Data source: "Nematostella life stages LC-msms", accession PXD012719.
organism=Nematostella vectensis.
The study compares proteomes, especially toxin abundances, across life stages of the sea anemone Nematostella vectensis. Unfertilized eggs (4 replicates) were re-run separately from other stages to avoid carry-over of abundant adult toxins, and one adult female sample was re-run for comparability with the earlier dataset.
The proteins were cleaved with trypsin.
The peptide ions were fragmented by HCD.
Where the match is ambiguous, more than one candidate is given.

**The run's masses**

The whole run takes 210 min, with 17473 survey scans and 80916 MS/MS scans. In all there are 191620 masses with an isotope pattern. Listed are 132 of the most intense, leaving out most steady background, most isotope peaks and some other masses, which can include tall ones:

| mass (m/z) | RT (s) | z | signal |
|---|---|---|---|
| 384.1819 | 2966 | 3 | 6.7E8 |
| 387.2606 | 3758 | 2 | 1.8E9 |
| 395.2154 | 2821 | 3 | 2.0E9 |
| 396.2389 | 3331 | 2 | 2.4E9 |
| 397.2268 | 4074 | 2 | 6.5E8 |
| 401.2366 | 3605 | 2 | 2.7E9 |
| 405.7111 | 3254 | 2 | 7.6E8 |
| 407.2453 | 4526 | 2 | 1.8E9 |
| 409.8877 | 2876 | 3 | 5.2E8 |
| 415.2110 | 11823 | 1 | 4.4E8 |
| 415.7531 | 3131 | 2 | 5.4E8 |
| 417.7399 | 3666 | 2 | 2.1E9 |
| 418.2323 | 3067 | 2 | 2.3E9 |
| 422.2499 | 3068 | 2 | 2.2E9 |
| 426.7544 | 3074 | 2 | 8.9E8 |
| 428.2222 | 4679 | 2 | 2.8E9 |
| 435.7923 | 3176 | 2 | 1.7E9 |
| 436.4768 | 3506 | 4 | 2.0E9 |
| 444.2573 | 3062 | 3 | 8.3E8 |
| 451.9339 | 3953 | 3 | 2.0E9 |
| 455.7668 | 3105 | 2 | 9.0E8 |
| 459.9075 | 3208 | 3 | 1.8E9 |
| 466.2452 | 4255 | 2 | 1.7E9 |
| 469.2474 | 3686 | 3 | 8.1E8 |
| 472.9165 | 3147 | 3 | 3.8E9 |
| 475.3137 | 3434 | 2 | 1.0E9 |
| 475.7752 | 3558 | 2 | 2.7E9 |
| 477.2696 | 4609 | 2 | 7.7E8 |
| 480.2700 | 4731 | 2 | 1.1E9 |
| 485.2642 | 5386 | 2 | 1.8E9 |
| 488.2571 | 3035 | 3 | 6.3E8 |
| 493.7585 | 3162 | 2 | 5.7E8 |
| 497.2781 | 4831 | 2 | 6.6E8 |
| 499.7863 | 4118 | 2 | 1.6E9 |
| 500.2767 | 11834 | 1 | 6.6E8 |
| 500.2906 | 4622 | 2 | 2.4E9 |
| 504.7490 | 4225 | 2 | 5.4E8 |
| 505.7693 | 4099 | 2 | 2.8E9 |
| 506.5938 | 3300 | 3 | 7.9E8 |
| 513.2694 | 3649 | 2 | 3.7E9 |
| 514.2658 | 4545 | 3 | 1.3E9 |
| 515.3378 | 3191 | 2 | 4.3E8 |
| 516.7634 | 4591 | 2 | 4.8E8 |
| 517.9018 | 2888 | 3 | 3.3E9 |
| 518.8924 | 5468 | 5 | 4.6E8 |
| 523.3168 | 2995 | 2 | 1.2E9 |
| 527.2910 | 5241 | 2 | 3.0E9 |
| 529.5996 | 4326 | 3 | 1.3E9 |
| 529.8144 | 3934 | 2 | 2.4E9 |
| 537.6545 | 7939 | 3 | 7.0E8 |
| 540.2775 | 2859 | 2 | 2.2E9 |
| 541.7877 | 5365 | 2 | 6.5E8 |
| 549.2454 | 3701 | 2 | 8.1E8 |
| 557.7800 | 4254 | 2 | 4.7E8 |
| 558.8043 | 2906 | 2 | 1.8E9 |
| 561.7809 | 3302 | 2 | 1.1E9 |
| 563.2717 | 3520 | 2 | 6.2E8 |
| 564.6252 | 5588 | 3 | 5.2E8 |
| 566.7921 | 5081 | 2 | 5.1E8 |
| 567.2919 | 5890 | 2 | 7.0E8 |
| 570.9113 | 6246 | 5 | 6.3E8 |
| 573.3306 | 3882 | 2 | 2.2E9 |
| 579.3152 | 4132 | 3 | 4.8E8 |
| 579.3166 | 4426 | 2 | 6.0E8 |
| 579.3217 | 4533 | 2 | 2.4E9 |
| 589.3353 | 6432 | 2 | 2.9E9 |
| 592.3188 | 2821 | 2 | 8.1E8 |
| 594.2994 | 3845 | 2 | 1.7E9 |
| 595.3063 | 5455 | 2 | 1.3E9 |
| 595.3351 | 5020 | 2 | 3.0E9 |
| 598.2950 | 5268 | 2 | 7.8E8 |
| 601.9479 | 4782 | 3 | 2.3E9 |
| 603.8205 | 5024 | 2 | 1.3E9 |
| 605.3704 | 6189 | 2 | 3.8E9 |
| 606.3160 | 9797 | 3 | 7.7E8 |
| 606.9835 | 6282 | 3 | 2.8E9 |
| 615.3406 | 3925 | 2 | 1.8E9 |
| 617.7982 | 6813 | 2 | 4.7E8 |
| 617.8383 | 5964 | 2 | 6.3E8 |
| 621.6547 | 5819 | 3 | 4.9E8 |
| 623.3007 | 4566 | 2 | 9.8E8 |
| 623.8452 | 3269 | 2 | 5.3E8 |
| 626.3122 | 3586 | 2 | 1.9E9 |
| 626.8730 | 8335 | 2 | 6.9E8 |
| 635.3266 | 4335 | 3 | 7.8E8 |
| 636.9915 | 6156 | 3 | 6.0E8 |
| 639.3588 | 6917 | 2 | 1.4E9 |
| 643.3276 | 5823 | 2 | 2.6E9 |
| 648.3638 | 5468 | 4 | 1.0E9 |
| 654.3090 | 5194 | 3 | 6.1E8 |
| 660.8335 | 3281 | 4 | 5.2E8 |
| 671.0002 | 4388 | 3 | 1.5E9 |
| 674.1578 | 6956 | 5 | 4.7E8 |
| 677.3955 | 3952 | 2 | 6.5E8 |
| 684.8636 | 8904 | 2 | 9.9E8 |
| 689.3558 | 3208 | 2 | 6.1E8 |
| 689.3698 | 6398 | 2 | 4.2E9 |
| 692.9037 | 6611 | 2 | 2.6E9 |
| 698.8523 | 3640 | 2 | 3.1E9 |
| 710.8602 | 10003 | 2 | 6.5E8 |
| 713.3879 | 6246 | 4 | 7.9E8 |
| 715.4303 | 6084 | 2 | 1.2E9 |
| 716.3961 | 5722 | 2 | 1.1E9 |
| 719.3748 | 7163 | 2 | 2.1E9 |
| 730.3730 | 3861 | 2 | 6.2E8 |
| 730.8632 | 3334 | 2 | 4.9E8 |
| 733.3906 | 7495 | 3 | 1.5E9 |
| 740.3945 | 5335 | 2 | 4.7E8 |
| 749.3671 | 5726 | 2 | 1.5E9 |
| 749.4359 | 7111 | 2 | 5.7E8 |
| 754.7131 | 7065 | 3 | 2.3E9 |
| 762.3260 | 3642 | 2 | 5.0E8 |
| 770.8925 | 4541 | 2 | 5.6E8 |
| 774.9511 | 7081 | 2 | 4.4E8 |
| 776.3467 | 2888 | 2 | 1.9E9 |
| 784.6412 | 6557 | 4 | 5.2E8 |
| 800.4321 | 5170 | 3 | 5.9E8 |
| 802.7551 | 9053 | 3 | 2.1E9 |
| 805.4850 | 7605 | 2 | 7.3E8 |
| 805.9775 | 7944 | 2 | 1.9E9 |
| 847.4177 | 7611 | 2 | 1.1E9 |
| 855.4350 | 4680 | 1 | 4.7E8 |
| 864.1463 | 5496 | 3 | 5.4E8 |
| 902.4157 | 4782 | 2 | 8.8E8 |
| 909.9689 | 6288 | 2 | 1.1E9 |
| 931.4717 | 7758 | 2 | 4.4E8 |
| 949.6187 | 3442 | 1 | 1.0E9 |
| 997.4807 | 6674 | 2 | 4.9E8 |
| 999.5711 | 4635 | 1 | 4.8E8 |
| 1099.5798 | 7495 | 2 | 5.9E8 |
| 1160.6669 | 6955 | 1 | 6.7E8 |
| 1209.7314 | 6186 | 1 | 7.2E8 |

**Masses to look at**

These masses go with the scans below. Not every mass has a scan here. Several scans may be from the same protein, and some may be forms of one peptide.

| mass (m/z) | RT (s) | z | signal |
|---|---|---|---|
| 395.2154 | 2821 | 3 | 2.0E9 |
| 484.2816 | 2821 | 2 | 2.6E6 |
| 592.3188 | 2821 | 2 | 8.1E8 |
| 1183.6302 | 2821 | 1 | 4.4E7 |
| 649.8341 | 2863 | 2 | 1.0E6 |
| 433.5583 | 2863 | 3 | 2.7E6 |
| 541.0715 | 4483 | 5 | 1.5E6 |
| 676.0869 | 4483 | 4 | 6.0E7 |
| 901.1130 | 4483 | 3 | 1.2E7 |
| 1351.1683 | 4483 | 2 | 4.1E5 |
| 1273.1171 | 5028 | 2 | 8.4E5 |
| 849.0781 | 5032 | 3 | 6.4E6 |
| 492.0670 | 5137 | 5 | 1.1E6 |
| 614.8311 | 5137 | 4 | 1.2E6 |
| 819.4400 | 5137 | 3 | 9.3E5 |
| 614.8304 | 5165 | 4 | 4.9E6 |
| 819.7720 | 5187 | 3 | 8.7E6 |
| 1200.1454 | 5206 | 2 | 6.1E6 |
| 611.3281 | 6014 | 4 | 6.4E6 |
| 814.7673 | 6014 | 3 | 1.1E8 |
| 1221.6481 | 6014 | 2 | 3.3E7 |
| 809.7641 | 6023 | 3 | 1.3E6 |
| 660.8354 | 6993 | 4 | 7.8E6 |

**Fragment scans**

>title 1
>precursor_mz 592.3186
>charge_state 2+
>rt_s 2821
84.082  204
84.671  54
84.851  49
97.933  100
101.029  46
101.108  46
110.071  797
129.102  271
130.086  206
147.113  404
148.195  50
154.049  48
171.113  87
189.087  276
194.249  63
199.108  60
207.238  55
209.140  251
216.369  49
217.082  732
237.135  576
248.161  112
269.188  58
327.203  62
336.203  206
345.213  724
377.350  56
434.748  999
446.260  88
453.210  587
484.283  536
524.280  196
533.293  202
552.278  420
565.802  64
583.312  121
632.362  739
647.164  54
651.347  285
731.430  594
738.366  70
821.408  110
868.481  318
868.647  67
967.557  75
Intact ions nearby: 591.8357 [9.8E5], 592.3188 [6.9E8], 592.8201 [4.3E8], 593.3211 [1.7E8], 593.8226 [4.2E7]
Call: SEVHVVSTPTK - high
Ion assignments: 434.75 [y8++]; 110.07 [immonium H]; 632.36 [y6]; 217.08 [b2]; 345.21 [y3]; 731.43 [y7]; 453.21 [b4]; 237.14 [int VH]; 484.28 [y9++]; 552.28 [b5]; 147.11 [y1]; 868.48 [y8]; 651.35 [b6]; 189.09 [a2]; 129.10 [y1-H2O]; 209.14 [int VH-CO]; 336.20 [int VHV]; 130.09 [y1-NH3]; 84.08 [immonium K-NH3]; 533.29 [y5]; 524.28 [a5]; 583.31 [prec-H2O++]; 248.16 [y2]; 821.41 [b8-H2O]; 446.26 [y4]; 171.11 [int TP-CO]; 967.56 [y9]; 327.20 [y3-H2O]; 199.11 [int TP]; 101.11 [immonium K]

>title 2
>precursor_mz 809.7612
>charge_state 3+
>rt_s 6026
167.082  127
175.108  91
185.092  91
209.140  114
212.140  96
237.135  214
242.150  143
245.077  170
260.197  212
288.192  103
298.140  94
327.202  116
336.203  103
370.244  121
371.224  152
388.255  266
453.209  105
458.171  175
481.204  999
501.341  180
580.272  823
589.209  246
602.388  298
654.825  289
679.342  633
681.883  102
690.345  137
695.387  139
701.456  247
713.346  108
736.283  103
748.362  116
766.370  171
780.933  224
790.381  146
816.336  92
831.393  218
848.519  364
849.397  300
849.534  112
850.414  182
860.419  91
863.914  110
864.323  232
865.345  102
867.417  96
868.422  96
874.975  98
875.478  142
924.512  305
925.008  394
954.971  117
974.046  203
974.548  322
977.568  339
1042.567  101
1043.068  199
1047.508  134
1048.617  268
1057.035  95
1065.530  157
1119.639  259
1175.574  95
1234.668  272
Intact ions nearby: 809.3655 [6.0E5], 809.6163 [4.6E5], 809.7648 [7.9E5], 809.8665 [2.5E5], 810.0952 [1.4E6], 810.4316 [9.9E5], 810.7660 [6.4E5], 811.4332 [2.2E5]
Call: [Formyl]-SEVHVVSTPTKDAAEFVTIQLK - medium or S[Formyl]EVHVVSTPTKDAAEFVTIQLK - very low
Ion assignments, assuming the first: 481.20 [b4]; 580.27 [b5]; 679.34 [b6]; 925.01 [y17++ isotope]; 848.52 [y7]; 977.57 [y8]; 974.55 [y18++ isotope]; 924.51 [y17++]; 602.39 [y5]; 654.83 [b12++]; 1234.67 [y11]; 1048.62 [y9]; 388.26 [y3]; 1119.64 [y10]; 701.46 [y6]; 780.93 [y14++]; 237.14 [int VH]; 260.20 [y2]; 974.05 [y18++]; 1043.07 [y19++ isotope]; 501.34 [y4]; 766.37 [b7]; 245.08 [b2]; 1065.53 [b10]; 371.22 [y3-NH3]; 790.38 [b15++]; 242.15 [int IQ]; 875.48 [y16++ isotope]; 695.39 [y19+++]; 690.35 [b13++]; 1047.51 [b10-H2O]; 370.24 [y3-H2O]; 954.97 [b18-H2O++]; 327.20 [int PTK]; 748.36 [b7-H2O]; 209.14 [int VH-CO]; 863.91 [b16++]; 453.21 [a4]; 336.20 [int VHV]; 681.88 [y12++]; 1042.57 [y19++]; 874.98 [y16++]; 868.42 [b8 isotope]; 867.42 [b8]

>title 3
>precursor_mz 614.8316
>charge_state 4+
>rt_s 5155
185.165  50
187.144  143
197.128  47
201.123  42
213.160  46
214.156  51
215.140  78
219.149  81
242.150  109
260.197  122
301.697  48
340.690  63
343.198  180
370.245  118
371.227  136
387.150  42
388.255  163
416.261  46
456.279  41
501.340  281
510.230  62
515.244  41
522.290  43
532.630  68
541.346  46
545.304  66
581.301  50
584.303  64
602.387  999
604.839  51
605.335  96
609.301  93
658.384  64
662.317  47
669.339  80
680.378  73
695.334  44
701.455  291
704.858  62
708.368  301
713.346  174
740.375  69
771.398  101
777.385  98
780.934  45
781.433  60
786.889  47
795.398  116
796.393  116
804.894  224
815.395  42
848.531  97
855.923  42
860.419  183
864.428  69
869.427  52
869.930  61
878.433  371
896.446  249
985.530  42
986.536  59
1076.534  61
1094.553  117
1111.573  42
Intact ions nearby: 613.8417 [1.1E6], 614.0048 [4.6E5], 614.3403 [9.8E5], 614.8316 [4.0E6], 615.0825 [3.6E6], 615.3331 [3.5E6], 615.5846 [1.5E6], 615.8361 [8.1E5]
Call: [Carbamidomethyl]-SEVHVVSTPTKDAAEFVTIQLK - low or SEVH[Carbamidomethyl]VVSTPTKDAAEFVTIQLK - very low or SE[Carbamidomethyl]VHVVSTPTKDAAEFVTIQLK - very low
Ion assignments, assuming the first: 602.39 [y5]; 878.43 [b16++]; 708.37 [b6]; 701.46 [y6]; 501.34 [y4]; 896.45 [b8]; 804.89 [b15++]; 343.20 [int TIQ]; 388.26 [y3]; 187.14 [int TI-CO]; 371.23 [y3-NH3]; 260.20 [y2]; 370.25 [y3-H2O]; 1094.55 [b10]; 795.40 [b7]; 242.15 [int IQ]; 777.39 [b7-H2O]; 848.53 [y7]; 609.30 [b5]; 669.34 [b12++]; 215.14 [int TI]; 740.38 [b14++]; 584.30 [int PTKDAA]; 704.86 [b13++]; 510.23 [b4]; 1076.53 [b10-H2O]; 869.93 [b16-H2O++ isotope]; 781.43 [y14++ isotope]; 869.43 [b16-H2O++]; 214.16 [int IQ-CO]; 581.30 [a5]; 301.70 [y5++]; 197.13 [int TI-H2O]; 780.93 [y14++]; 201.12 [int VT]; 387.15 [int DAAE]; 456.28 [int TIQL]

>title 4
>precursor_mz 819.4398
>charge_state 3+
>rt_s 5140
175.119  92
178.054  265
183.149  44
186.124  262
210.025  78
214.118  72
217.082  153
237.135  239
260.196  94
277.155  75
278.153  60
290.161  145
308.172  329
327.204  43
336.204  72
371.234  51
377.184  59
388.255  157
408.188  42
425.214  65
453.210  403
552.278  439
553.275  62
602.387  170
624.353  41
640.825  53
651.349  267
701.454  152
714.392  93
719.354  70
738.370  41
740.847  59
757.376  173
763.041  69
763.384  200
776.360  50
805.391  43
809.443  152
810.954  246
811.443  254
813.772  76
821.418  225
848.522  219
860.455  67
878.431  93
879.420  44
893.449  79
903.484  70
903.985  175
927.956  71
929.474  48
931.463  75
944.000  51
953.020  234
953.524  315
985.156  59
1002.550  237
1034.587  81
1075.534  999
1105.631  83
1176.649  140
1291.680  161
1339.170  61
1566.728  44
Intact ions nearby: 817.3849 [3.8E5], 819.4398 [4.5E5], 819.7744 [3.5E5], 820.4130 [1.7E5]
Relative to scan 1, this peptide measures about 1272.67 Da heavier. Recurring here: scan 1's b2, b4, b5 and b6.
Call: SEVHVVSTPTKDAAE[Carbamidomethyl]FVTIQLK - fairly high
Ion assignments: 552.28 [b5]; 453.21 [b4]; 953.52 [y17++ isotope]; 651.35 [b6]; 237.14 [int VH]; 1002.55 [y18++]; 953.02 [y17++]; 821.42 [b8-H2O]; 848.52 [y7]; 602.39 [y5]; 1291.68 [y11]; 388.26 [y3]; 217.08 [b2]; 809.44 [y14++]; 701.45 [y6]; 1176.65 [y10]; 260.20 [y2]; 878.43 [b16++]; 714.39 [y19+++]; 1105.63 [y9]; 1034.59 [y8]; 813.77 [prec-NH3+++]; 336.20 [int VHV]; 927.96 [b17++]; 903.48 [y16++]; 425.21 [a4]; 640.83 [b12++]; 371.23 [y3-NH3]; 944.00 [y17-H2O++]; 327.20 [int PTK]; 738.37 [b7]

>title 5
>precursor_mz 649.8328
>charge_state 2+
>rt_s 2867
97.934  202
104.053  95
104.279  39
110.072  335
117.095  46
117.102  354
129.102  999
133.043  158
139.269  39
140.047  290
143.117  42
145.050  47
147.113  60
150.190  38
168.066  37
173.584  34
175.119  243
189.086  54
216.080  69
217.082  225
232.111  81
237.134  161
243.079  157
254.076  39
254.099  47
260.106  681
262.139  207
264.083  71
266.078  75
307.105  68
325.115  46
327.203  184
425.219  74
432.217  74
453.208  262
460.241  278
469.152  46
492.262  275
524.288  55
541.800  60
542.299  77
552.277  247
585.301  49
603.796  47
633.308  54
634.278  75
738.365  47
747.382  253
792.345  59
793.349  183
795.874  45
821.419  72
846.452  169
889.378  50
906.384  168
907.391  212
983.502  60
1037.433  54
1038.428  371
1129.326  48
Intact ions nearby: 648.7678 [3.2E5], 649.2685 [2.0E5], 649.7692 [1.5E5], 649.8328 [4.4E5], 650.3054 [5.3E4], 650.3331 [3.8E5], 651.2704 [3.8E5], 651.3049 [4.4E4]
Compared with scan 1, the neutral mass is about 115.03 Da heavier. Shared peaks include that scan's b2, b4 and b5. Shifted by that mass: scan 1's y1 to 262.14 (y2 here), y3 to 460.24 (y4 here), y6 to 747.38 (y7 here), y7 to 846.45 (y8 here), y8 to 983.50 (y9 here).
Call: SEVHVVSTPTKD - high
Ion assignments: 110.07 [immonium H]; 460.24 [y4]; 492.26 [y9++]; 453.21 [b4]; 747.38 [y7]; 552.28 [b5]; 217.08 [b2]; 262.14 [y2]; 327.20 [int PTK]; 846.45 [y8]; 542.30 [y10++ isotope]; 821.42 [b8-H2O]; 541.80 [y10++]; 983.50 [y9]; 189.09 [a2]; 738.37 [b7]

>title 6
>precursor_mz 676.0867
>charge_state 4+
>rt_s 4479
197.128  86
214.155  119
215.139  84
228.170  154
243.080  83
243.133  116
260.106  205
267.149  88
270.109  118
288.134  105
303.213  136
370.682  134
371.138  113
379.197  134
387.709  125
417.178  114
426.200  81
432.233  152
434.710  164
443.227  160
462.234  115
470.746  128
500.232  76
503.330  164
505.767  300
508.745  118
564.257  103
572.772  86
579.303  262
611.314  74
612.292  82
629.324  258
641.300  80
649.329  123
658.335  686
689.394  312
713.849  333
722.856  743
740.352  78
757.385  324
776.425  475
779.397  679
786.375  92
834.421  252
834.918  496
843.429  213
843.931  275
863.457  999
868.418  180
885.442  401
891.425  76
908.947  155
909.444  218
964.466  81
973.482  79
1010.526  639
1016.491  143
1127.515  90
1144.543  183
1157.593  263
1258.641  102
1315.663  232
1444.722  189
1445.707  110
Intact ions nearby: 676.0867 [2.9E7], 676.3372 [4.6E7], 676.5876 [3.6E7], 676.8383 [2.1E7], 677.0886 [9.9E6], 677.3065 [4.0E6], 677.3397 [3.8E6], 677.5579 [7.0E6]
Call: VKENSAQQMQIEGTFFSSGETVKR - high
Ion assignments: 863.46 [y8]; 722.86 [y13++]; 658.34 [y12++]; 779.40 [y14++]; 1010.53 [y9]; 834.92 [y15-NH3++]; 776.43 [y7]; 885.44 [b8]; 713.85 [y13-H2O++]; 757.39 [b7]; 689.39 [y6]; 505.77 [y9++]; 843.93 [y15++ isotope]; 1157.59 [y10]; 579.30 [y10++]; 629.32 [b6]; 834.42 [y15-H2O++]; 1315.66 [y12]; 909.44 [y16++ isotope]; 843.43 [y15++]; 260.11 [int QM]; 1144.54 [b10]; 868.42 [b8-NH3]; 503.33 [y4]; 434.71 [b8-NH3++]; 443.23 [b8++]; 908.95 [y16++]; 228.17 [b2]; 432.23 [y8++]; 1016.49 [b9]; 303.21 [y2]; 370.68 [b7-NH3++]; 379.20 [b7++]; 649.33 [y12-H2O++]; 508.75 [b9++]; 243.13 [int IE]; 564.26 [b10-NH3++]; 1258.64 [y11]; 1127.52 [b10-NH3]; 572.77 [b10++]; 215.14 [int IE-CO]; 612.29 [b6-NH3]; 964.47 [y17-NH3++]; 740.35 [b7-NH3]; 500.23 [b9-NH3++]; 611.31 [b6-H2O]

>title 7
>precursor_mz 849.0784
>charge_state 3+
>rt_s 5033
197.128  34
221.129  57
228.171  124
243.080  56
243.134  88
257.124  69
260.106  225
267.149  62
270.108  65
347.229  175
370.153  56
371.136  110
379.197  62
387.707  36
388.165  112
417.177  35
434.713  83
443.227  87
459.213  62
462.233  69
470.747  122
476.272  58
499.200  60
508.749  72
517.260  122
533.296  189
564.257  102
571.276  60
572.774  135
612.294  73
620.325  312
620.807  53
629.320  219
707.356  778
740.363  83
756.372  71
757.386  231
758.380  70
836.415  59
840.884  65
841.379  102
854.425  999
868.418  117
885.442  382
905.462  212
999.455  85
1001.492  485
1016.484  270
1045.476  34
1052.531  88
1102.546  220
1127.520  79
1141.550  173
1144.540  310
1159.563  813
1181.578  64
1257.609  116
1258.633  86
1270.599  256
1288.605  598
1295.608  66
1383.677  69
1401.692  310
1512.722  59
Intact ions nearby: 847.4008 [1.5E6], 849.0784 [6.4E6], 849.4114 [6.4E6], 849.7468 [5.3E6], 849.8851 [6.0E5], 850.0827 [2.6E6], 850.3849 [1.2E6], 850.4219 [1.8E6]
Compared with scan 6, this peptide measures about 156.10 Da lighter. Recurring here: scan 6's b7, b7++, b8, b8++, b9, b9++, b10 and b10++. Shifted by that mass: scan 6's y4 to 347.23 (y3 here), y6 to 533.30 (y5 here), y7 to 620.33 (y6 here), y8 to 707.36 (y7 here), y9 to 854.43 (y8 here).
Call: VKENSAQQMQIEGTFFSSGETVK - high
Ion assignments: 854.43 [y8]; 1159.56 [y11]; 707.36 [y7]; 1288.61 [y12]; 1001.49 [y9]; 885.44 [b8]; 620.33 [y6]; 1401.69 [y13]; 1144.54 [b10]; 1016.48 [b9]; 1270.60 [y12-H2O]; 757.39 [b7]; 260.11 [int QM]; 1102.55 [y10]; 629.32 [b6]; 533.30 [y5]; 347.23 [y3]; 1141.55 [y11-H2O]; 572.77 [b10++]; 228.17 [b2]; 868.42 [b8-NH3]; 388.17 [int QQM]; 564.26 [b10-NH3++]; 243.13 [int IE]; 443.23 [b8++]; 999.46 [b9-NH3]; 434.71 [b8-NH3++]; 740.36 [b7-NH3]; 1127.52 [b10-NH3]; 612.29 [b6-NH3]; 508.75 [b9++]; 756.37 [y14-H2O++]; 257.12 [int QQ]; 1383.68 [y13-H2O]; 267.15 [y5++]; 379.20 [b7++]; 571.28 [y11-H2O++]; 1512.72 [y14-NH3]; 836.42 [y8-H2O]; 476.27 [y4]; 620.81 [b11-NH3++]
Apparently also in the isolation window: C[Carbamidomethyl]DKNEFPGNLWYR/2 at m/z 849.89, with 905.46 [y7]; 1052.53 [y8]; 1181.58 [y9]; 1295.61 [y10]

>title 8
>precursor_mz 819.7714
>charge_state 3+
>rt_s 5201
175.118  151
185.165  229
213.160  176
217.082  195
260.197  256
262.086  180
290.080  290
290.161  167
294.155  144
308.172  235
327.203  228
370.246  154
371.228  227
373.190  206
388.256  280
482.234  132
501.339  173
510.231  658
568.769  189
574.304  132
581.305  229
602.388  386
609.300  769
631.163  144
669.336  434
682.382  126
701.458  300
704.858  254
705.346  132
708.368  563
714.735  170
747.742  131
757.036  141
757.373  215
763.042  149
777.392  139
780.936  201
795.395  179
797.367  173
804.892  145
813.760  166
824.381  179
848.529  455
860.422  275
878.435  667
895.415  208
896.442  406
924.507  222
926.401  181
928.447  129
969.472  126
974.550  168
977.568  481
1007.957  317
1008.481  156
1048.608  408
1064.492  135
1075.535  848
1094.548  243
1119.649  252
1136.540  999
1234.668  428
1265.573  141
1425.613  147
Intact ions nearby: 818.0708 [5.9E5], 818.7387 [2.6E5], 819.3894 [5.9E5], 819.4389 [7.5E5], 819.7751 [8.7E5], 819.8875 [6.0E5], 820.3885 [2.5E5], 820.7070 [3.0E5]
Call: unidentified

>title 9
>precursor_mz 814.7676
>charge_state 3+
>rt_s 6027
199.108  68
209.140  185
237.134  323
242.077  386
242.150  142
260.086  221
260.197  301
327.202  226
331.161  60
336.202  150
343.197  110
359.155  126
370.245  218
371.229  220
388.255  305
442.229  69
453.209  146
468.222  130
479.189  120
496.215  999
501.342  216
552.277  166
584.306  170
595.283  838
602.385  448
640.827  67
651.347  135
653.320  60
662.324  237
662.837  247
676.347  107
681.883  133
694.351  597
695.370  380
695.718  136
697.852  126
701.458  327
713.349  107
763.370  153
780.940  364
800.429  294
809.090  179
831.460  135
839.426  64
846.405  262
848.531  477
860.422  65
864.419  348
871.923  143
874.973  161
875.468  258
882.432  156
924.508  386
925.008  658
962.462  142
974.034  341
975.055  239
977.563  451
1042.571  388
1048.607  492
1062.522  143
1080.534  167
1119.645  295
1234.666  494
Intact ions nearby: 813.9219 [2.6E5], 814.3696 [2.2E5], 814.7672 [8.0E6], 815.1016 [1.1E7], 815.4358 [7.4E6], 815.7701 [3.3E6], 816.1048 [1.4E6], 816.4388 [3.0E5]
Relative to scan 4, this peptide measures about 14.02 Da lighter. Shared peaks include that scan's y2, y3, y5, y6 and y7.
Call: [Carbamyl]-SEVHVVSTPTKDAAEFVTIQLK - fairly high
Ion assignments: 496.22 [b4]; 595.28 [b5]; 925.01 [y17++ isotope]; 694.35 [b6]; 1234.67 [y11]; 1048.61 [y9]; 848.53 [y7]; 977.56 [y8]; 602.39 [y5]; 1042.57 [y19++]; 924.51 [y17++]; 242.08 [b2-H2O]; 780.94 [y14++]; 864.42 [b8-H2O]; 974.03 [y18++]; 701.46 [y6]; 237.13 [int VH]; 388.26 [y3]; 260.20 [y2]; 1119.65 [y10]; 875.47 [y16++ isotope]; 662.32 [b12++]; 327.20 [int PTK]; 260.09 [b2]; 371.23 [y3-NH3]; 370.25 [y3-H2O]; 501.34 [y4]; 209.14 [int VH-CO]; 809.09 [prec-NH3+++]; 584.31 [int PTKDAA]; 1080.53 [b10]; 874.97 [y16++]; 882.43 [b8]; 763.37 [b7-H2O]; 336.20 [int VHV]; 1062.52 [b10-H2O]; 242.15 [int IQ]; 962.46 [b18-H2O++]; 831.46 [y15++]; 681.88 [y12++]; 468.22 [a4]; 697.85 [b13++]; 359.16 [b3]; 343.20 [int TIQ]; 676.35 [b6-H2O]; 442.23 [int PTKD]; 199.11 [int TP]; 331.16 [a3]; 653.32 [b12-H2O++]

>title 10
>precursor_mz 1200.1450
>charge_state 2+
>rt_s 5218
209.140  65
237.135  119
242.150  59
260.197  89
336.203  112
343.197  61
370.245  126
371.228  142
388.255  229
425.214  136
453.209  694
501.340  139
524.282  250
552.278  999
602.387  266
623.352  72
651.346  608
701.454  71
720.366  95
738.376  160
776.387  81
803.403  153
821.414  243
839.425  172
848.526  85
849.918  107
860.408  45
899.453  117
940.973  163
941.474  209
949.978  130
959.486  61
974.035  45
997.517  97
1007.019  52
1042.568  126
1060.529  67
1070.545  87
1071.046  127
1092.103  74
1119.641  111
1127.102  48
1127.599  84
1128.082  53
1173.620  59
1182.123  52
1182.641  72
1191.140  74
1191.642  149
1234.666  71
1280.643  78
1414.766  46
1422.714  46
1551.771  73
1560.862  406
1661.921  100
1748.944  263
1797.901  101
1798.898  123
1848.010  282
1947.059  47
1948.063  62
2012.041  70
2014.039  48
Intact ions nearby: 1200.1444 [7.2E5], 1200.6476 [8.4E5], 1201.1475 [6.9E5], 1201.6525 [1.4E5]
Relative to scan 4, the neutral mass is about 57.02 Da lighter. The peaks in common include scan 4's b5, b6, b7, y2, y3, y5, y6 and y7. Moved by the same mass, divided by the ion's charge: scan 4's b16++ to 849.92, b17++ to 899.45, y10 to 1119.64, y11 to 1234.67, y18++ to 974.04.
Call: SEVHVVSTPTKDAAEFVTIQLK - high
Ion assignments: 552.28 [b5]; 453.21 [b4]; 651.35 [b6]; 1560.86 [y14]; 1848.01 [y17]; 602.39 [y5]; 1748.94 [y16]; 524.28 [a5]; 821.41 [b8-H2O]; 388.26 [y3]; 941.47 [b18-NH3++]; 839.43 [b8]; 940.97 [b18-H2O++]; 738.38 [b7]; 1191.64 [prec-NH3++]; 371.23 [y3-NH3]; 501.34 [y4]; 425.21 [a4]; 949.98 [b18++]; 1071.05 [b20++ isotope]; 1042.57 [y19++]; 370.25 [y3-H2O]; 1798.90 [b17 isotope]; 237.14 [int VH]; 899.45 [b17++]; 336.20 [int VHV]; 1119.64 [y10]; 849.92 [b16++]; 1797.90 [b17]; 1661.92 [y15]; 997.52 [b19-H2O++]; 720.37 [b7-H2O]; 260.20 [y2]; 1070.55 [b20++]; 848.53 [y7]; 1127.60 [b21++ isotope]; 776.39 [b15++]; 1280.64 [b12]; 1191.14 [prec-H2O++]; 1092.10 [y20++]; 1551.77 [b15]; 623.35 [a6]; 701.45 [y6]; 1234.67 [y11]; 2012.04 [b19]; 209.14 [int VH-CO]; 343.20 [int TIQ]; 242.15 [int IQ]; 1127.10 [b21++]; 1422.71 [b14]; 974.04 [y18++]

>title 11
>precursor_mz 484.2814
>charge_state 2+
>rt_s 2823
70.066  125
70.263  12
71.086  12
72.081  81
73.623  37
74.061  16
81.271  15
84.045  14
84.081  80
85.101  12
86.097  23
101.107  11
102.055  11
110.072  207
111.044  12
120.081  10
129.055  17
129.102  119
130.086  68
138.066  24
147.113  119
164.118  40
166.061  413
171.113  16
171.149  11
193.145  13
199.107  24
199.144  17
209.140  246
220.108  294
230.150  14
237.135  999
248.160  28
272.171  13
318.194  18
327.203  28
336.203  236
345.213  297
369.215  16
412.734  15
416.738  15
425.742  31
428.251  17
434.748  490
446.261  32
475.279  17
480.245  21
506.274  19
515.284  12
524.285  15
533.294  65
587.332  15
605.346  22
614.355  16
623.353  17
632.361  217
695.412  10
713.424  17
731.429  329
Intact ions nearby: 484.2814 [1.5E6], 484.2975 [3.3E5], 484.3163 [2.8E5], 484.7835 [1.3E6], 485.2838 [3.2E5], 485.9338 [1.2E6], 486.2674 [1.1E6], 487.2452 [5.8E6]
Relative to scan 1, the neutral mass is about 216.07 Da lighter. The two peak together, so the shorter may have broken off the longer in the ion source. The peaks in common include scan 1's y1, y2, y3, y4, y5, y6, y7 and y8++. Moved by the same mass: scan 1's b4 to 237.14 (b2 here), b5 to 336.20 (b3 here).
Call: VHVVSTPTK - high
Ion assignments: 237.14 [b2]; 434.75 [y8++]; 731.43 [y7]; 345.21 [y3]; 209.14 [a2]; 336.20 [b3]; 632.36 [y6]; 110.07 [immonium H]; 70.07 [immonium P]; 129.10 [y1-H2O]; 147.11 [y1]; 72.08 [immonium V]; 84.08 [immonium K-NH3]; 130.09 [y1-NH3]; 533.29 [y5]; 446.26 [y4]; 425.74 [y8-H2O++]; 248.16 [y2]; 327.20 [y3-H2O]; 199.11 [int TP]; 605.35 [b6-H2O]; 318.19 [b3-H2O]; 475.28 [prec-H2O++]; 623.35 [b6]; 199.14 [int VV]; 713.42 [y7-H2O]; 428.25 [y4-H2O]; 171.11 [int TP-CO]; 74.06 [immonium T]; 614.36 [y6-H2O]; 230.15 [y2-H2O]; 515.28 [y5-H2O]; 171.15 [int VV-CO]; 101.11 [immonium K]

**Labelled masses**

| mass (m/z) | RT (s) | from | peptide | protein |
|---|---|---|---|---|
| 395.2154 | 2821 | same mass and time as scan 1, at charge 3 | SEVHVVSTPTK | Vitellogenin (A7S177) |
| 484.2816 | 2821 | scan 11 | VHVVSTPTK | Vitellogenin (A7S177) |
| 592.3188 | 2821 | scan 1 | SEVHVVSTPTK | Vitellogenin (A7S177) |
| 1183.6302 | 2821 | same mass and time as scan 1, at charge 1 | SEVHVVSTPTK | Vitellogenin (A7S177) |
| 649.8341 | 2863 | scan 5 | SEVHVVSTPTKD | Vitellogenin (A7S177) |
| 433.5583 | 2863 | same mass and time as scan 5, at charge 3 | SEVHVVSTPTKD | Vitellogenin (A7S177) |
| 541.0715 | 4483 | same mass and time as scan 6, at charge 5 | VKENSAQQMQIEGTFFSSGETVKR | Vitellogenin (A7S177) |
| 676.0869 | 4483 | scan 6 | VKENSAQQMQIEGTFFSSGETVKR | Vitellogenin (A7S177) |
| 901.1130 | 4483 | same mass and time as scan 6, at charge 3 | VKENSAQQMQIEGTFFSSGETVKR | Vitellogenin (A7S177) |
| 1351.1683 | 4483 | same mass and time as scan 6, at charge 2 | VKENSAQQMQIEGTFFSSGETVKR | Vitellogenin (A7S177) |
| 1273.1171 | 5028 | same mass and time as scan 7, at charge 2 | VKENSAQQMQIEGTFFSSGETVK | Vitellogenin (A7S177) |
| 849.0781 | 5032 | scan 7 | VKENSAQQMQIEGTFFSSGETVK | Vitellogenin (A7S177) |
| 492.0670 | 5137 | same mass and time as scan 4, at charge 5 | SEVHVVSTPTKDAAE[Carbamidomethyl]FVTIQLK | Vitellogenin (A7S177) |
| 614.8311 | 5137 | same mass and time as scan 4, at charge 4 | SEVHVVSTPTKDAAE[Carbamidomethyl]FVTIQLK | Vitellogenin (A7S177) |
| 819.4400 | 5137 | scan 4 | SEVHVVSTPTKDAAE[Carbamidomethyl]FVTIQLK | Vitellogenin (A7S177) |
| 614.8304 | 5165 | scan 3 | [Carbamidomethyl]-SEVHVVSTPTKDAAEFVTIQLK (only a guess) | Vitellogenin (A7S177), if the peptide is right |
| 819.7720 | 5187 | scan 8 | unknown | - |
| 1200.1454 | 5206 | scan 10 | SEVHVVSTPTKDAAEFVTIQLK | Vitellogenin (A7S177) |
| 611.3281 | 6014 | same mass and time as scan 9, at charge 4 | [Carbamyl]-SEVHVVSTPTKDAAEFVTIQLK | Vitellogenin (A7S177) |
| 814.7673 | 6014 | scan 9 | [Carbamyl]-SEVHVVSTPTKDAAEFVTIQLK | Vitellogenin (A7S177) |
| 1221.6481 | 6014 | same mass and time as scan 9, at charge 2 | [Carbamyl]-SEVHVVSTPTKDAAEFVTIQLK | Vitellogenin (A7S177) |
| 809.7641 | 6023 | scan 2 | [Formyl]-SEVHVVSTPTKDAAEFVTIQLK (site uncertain) | Vitellogenin (A7S177) |
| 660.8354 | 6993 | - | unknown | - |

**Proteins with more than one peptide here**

- Scans 1, 2, 4, 5, 6, 7, 9, 10 and 11: 6 peptides of Vitellogenin (NEMVEDRAFT_v1g205229, A7S177). These scans cover residues 1104-1149 of its 1488 residues. Scan 3 may belong here too.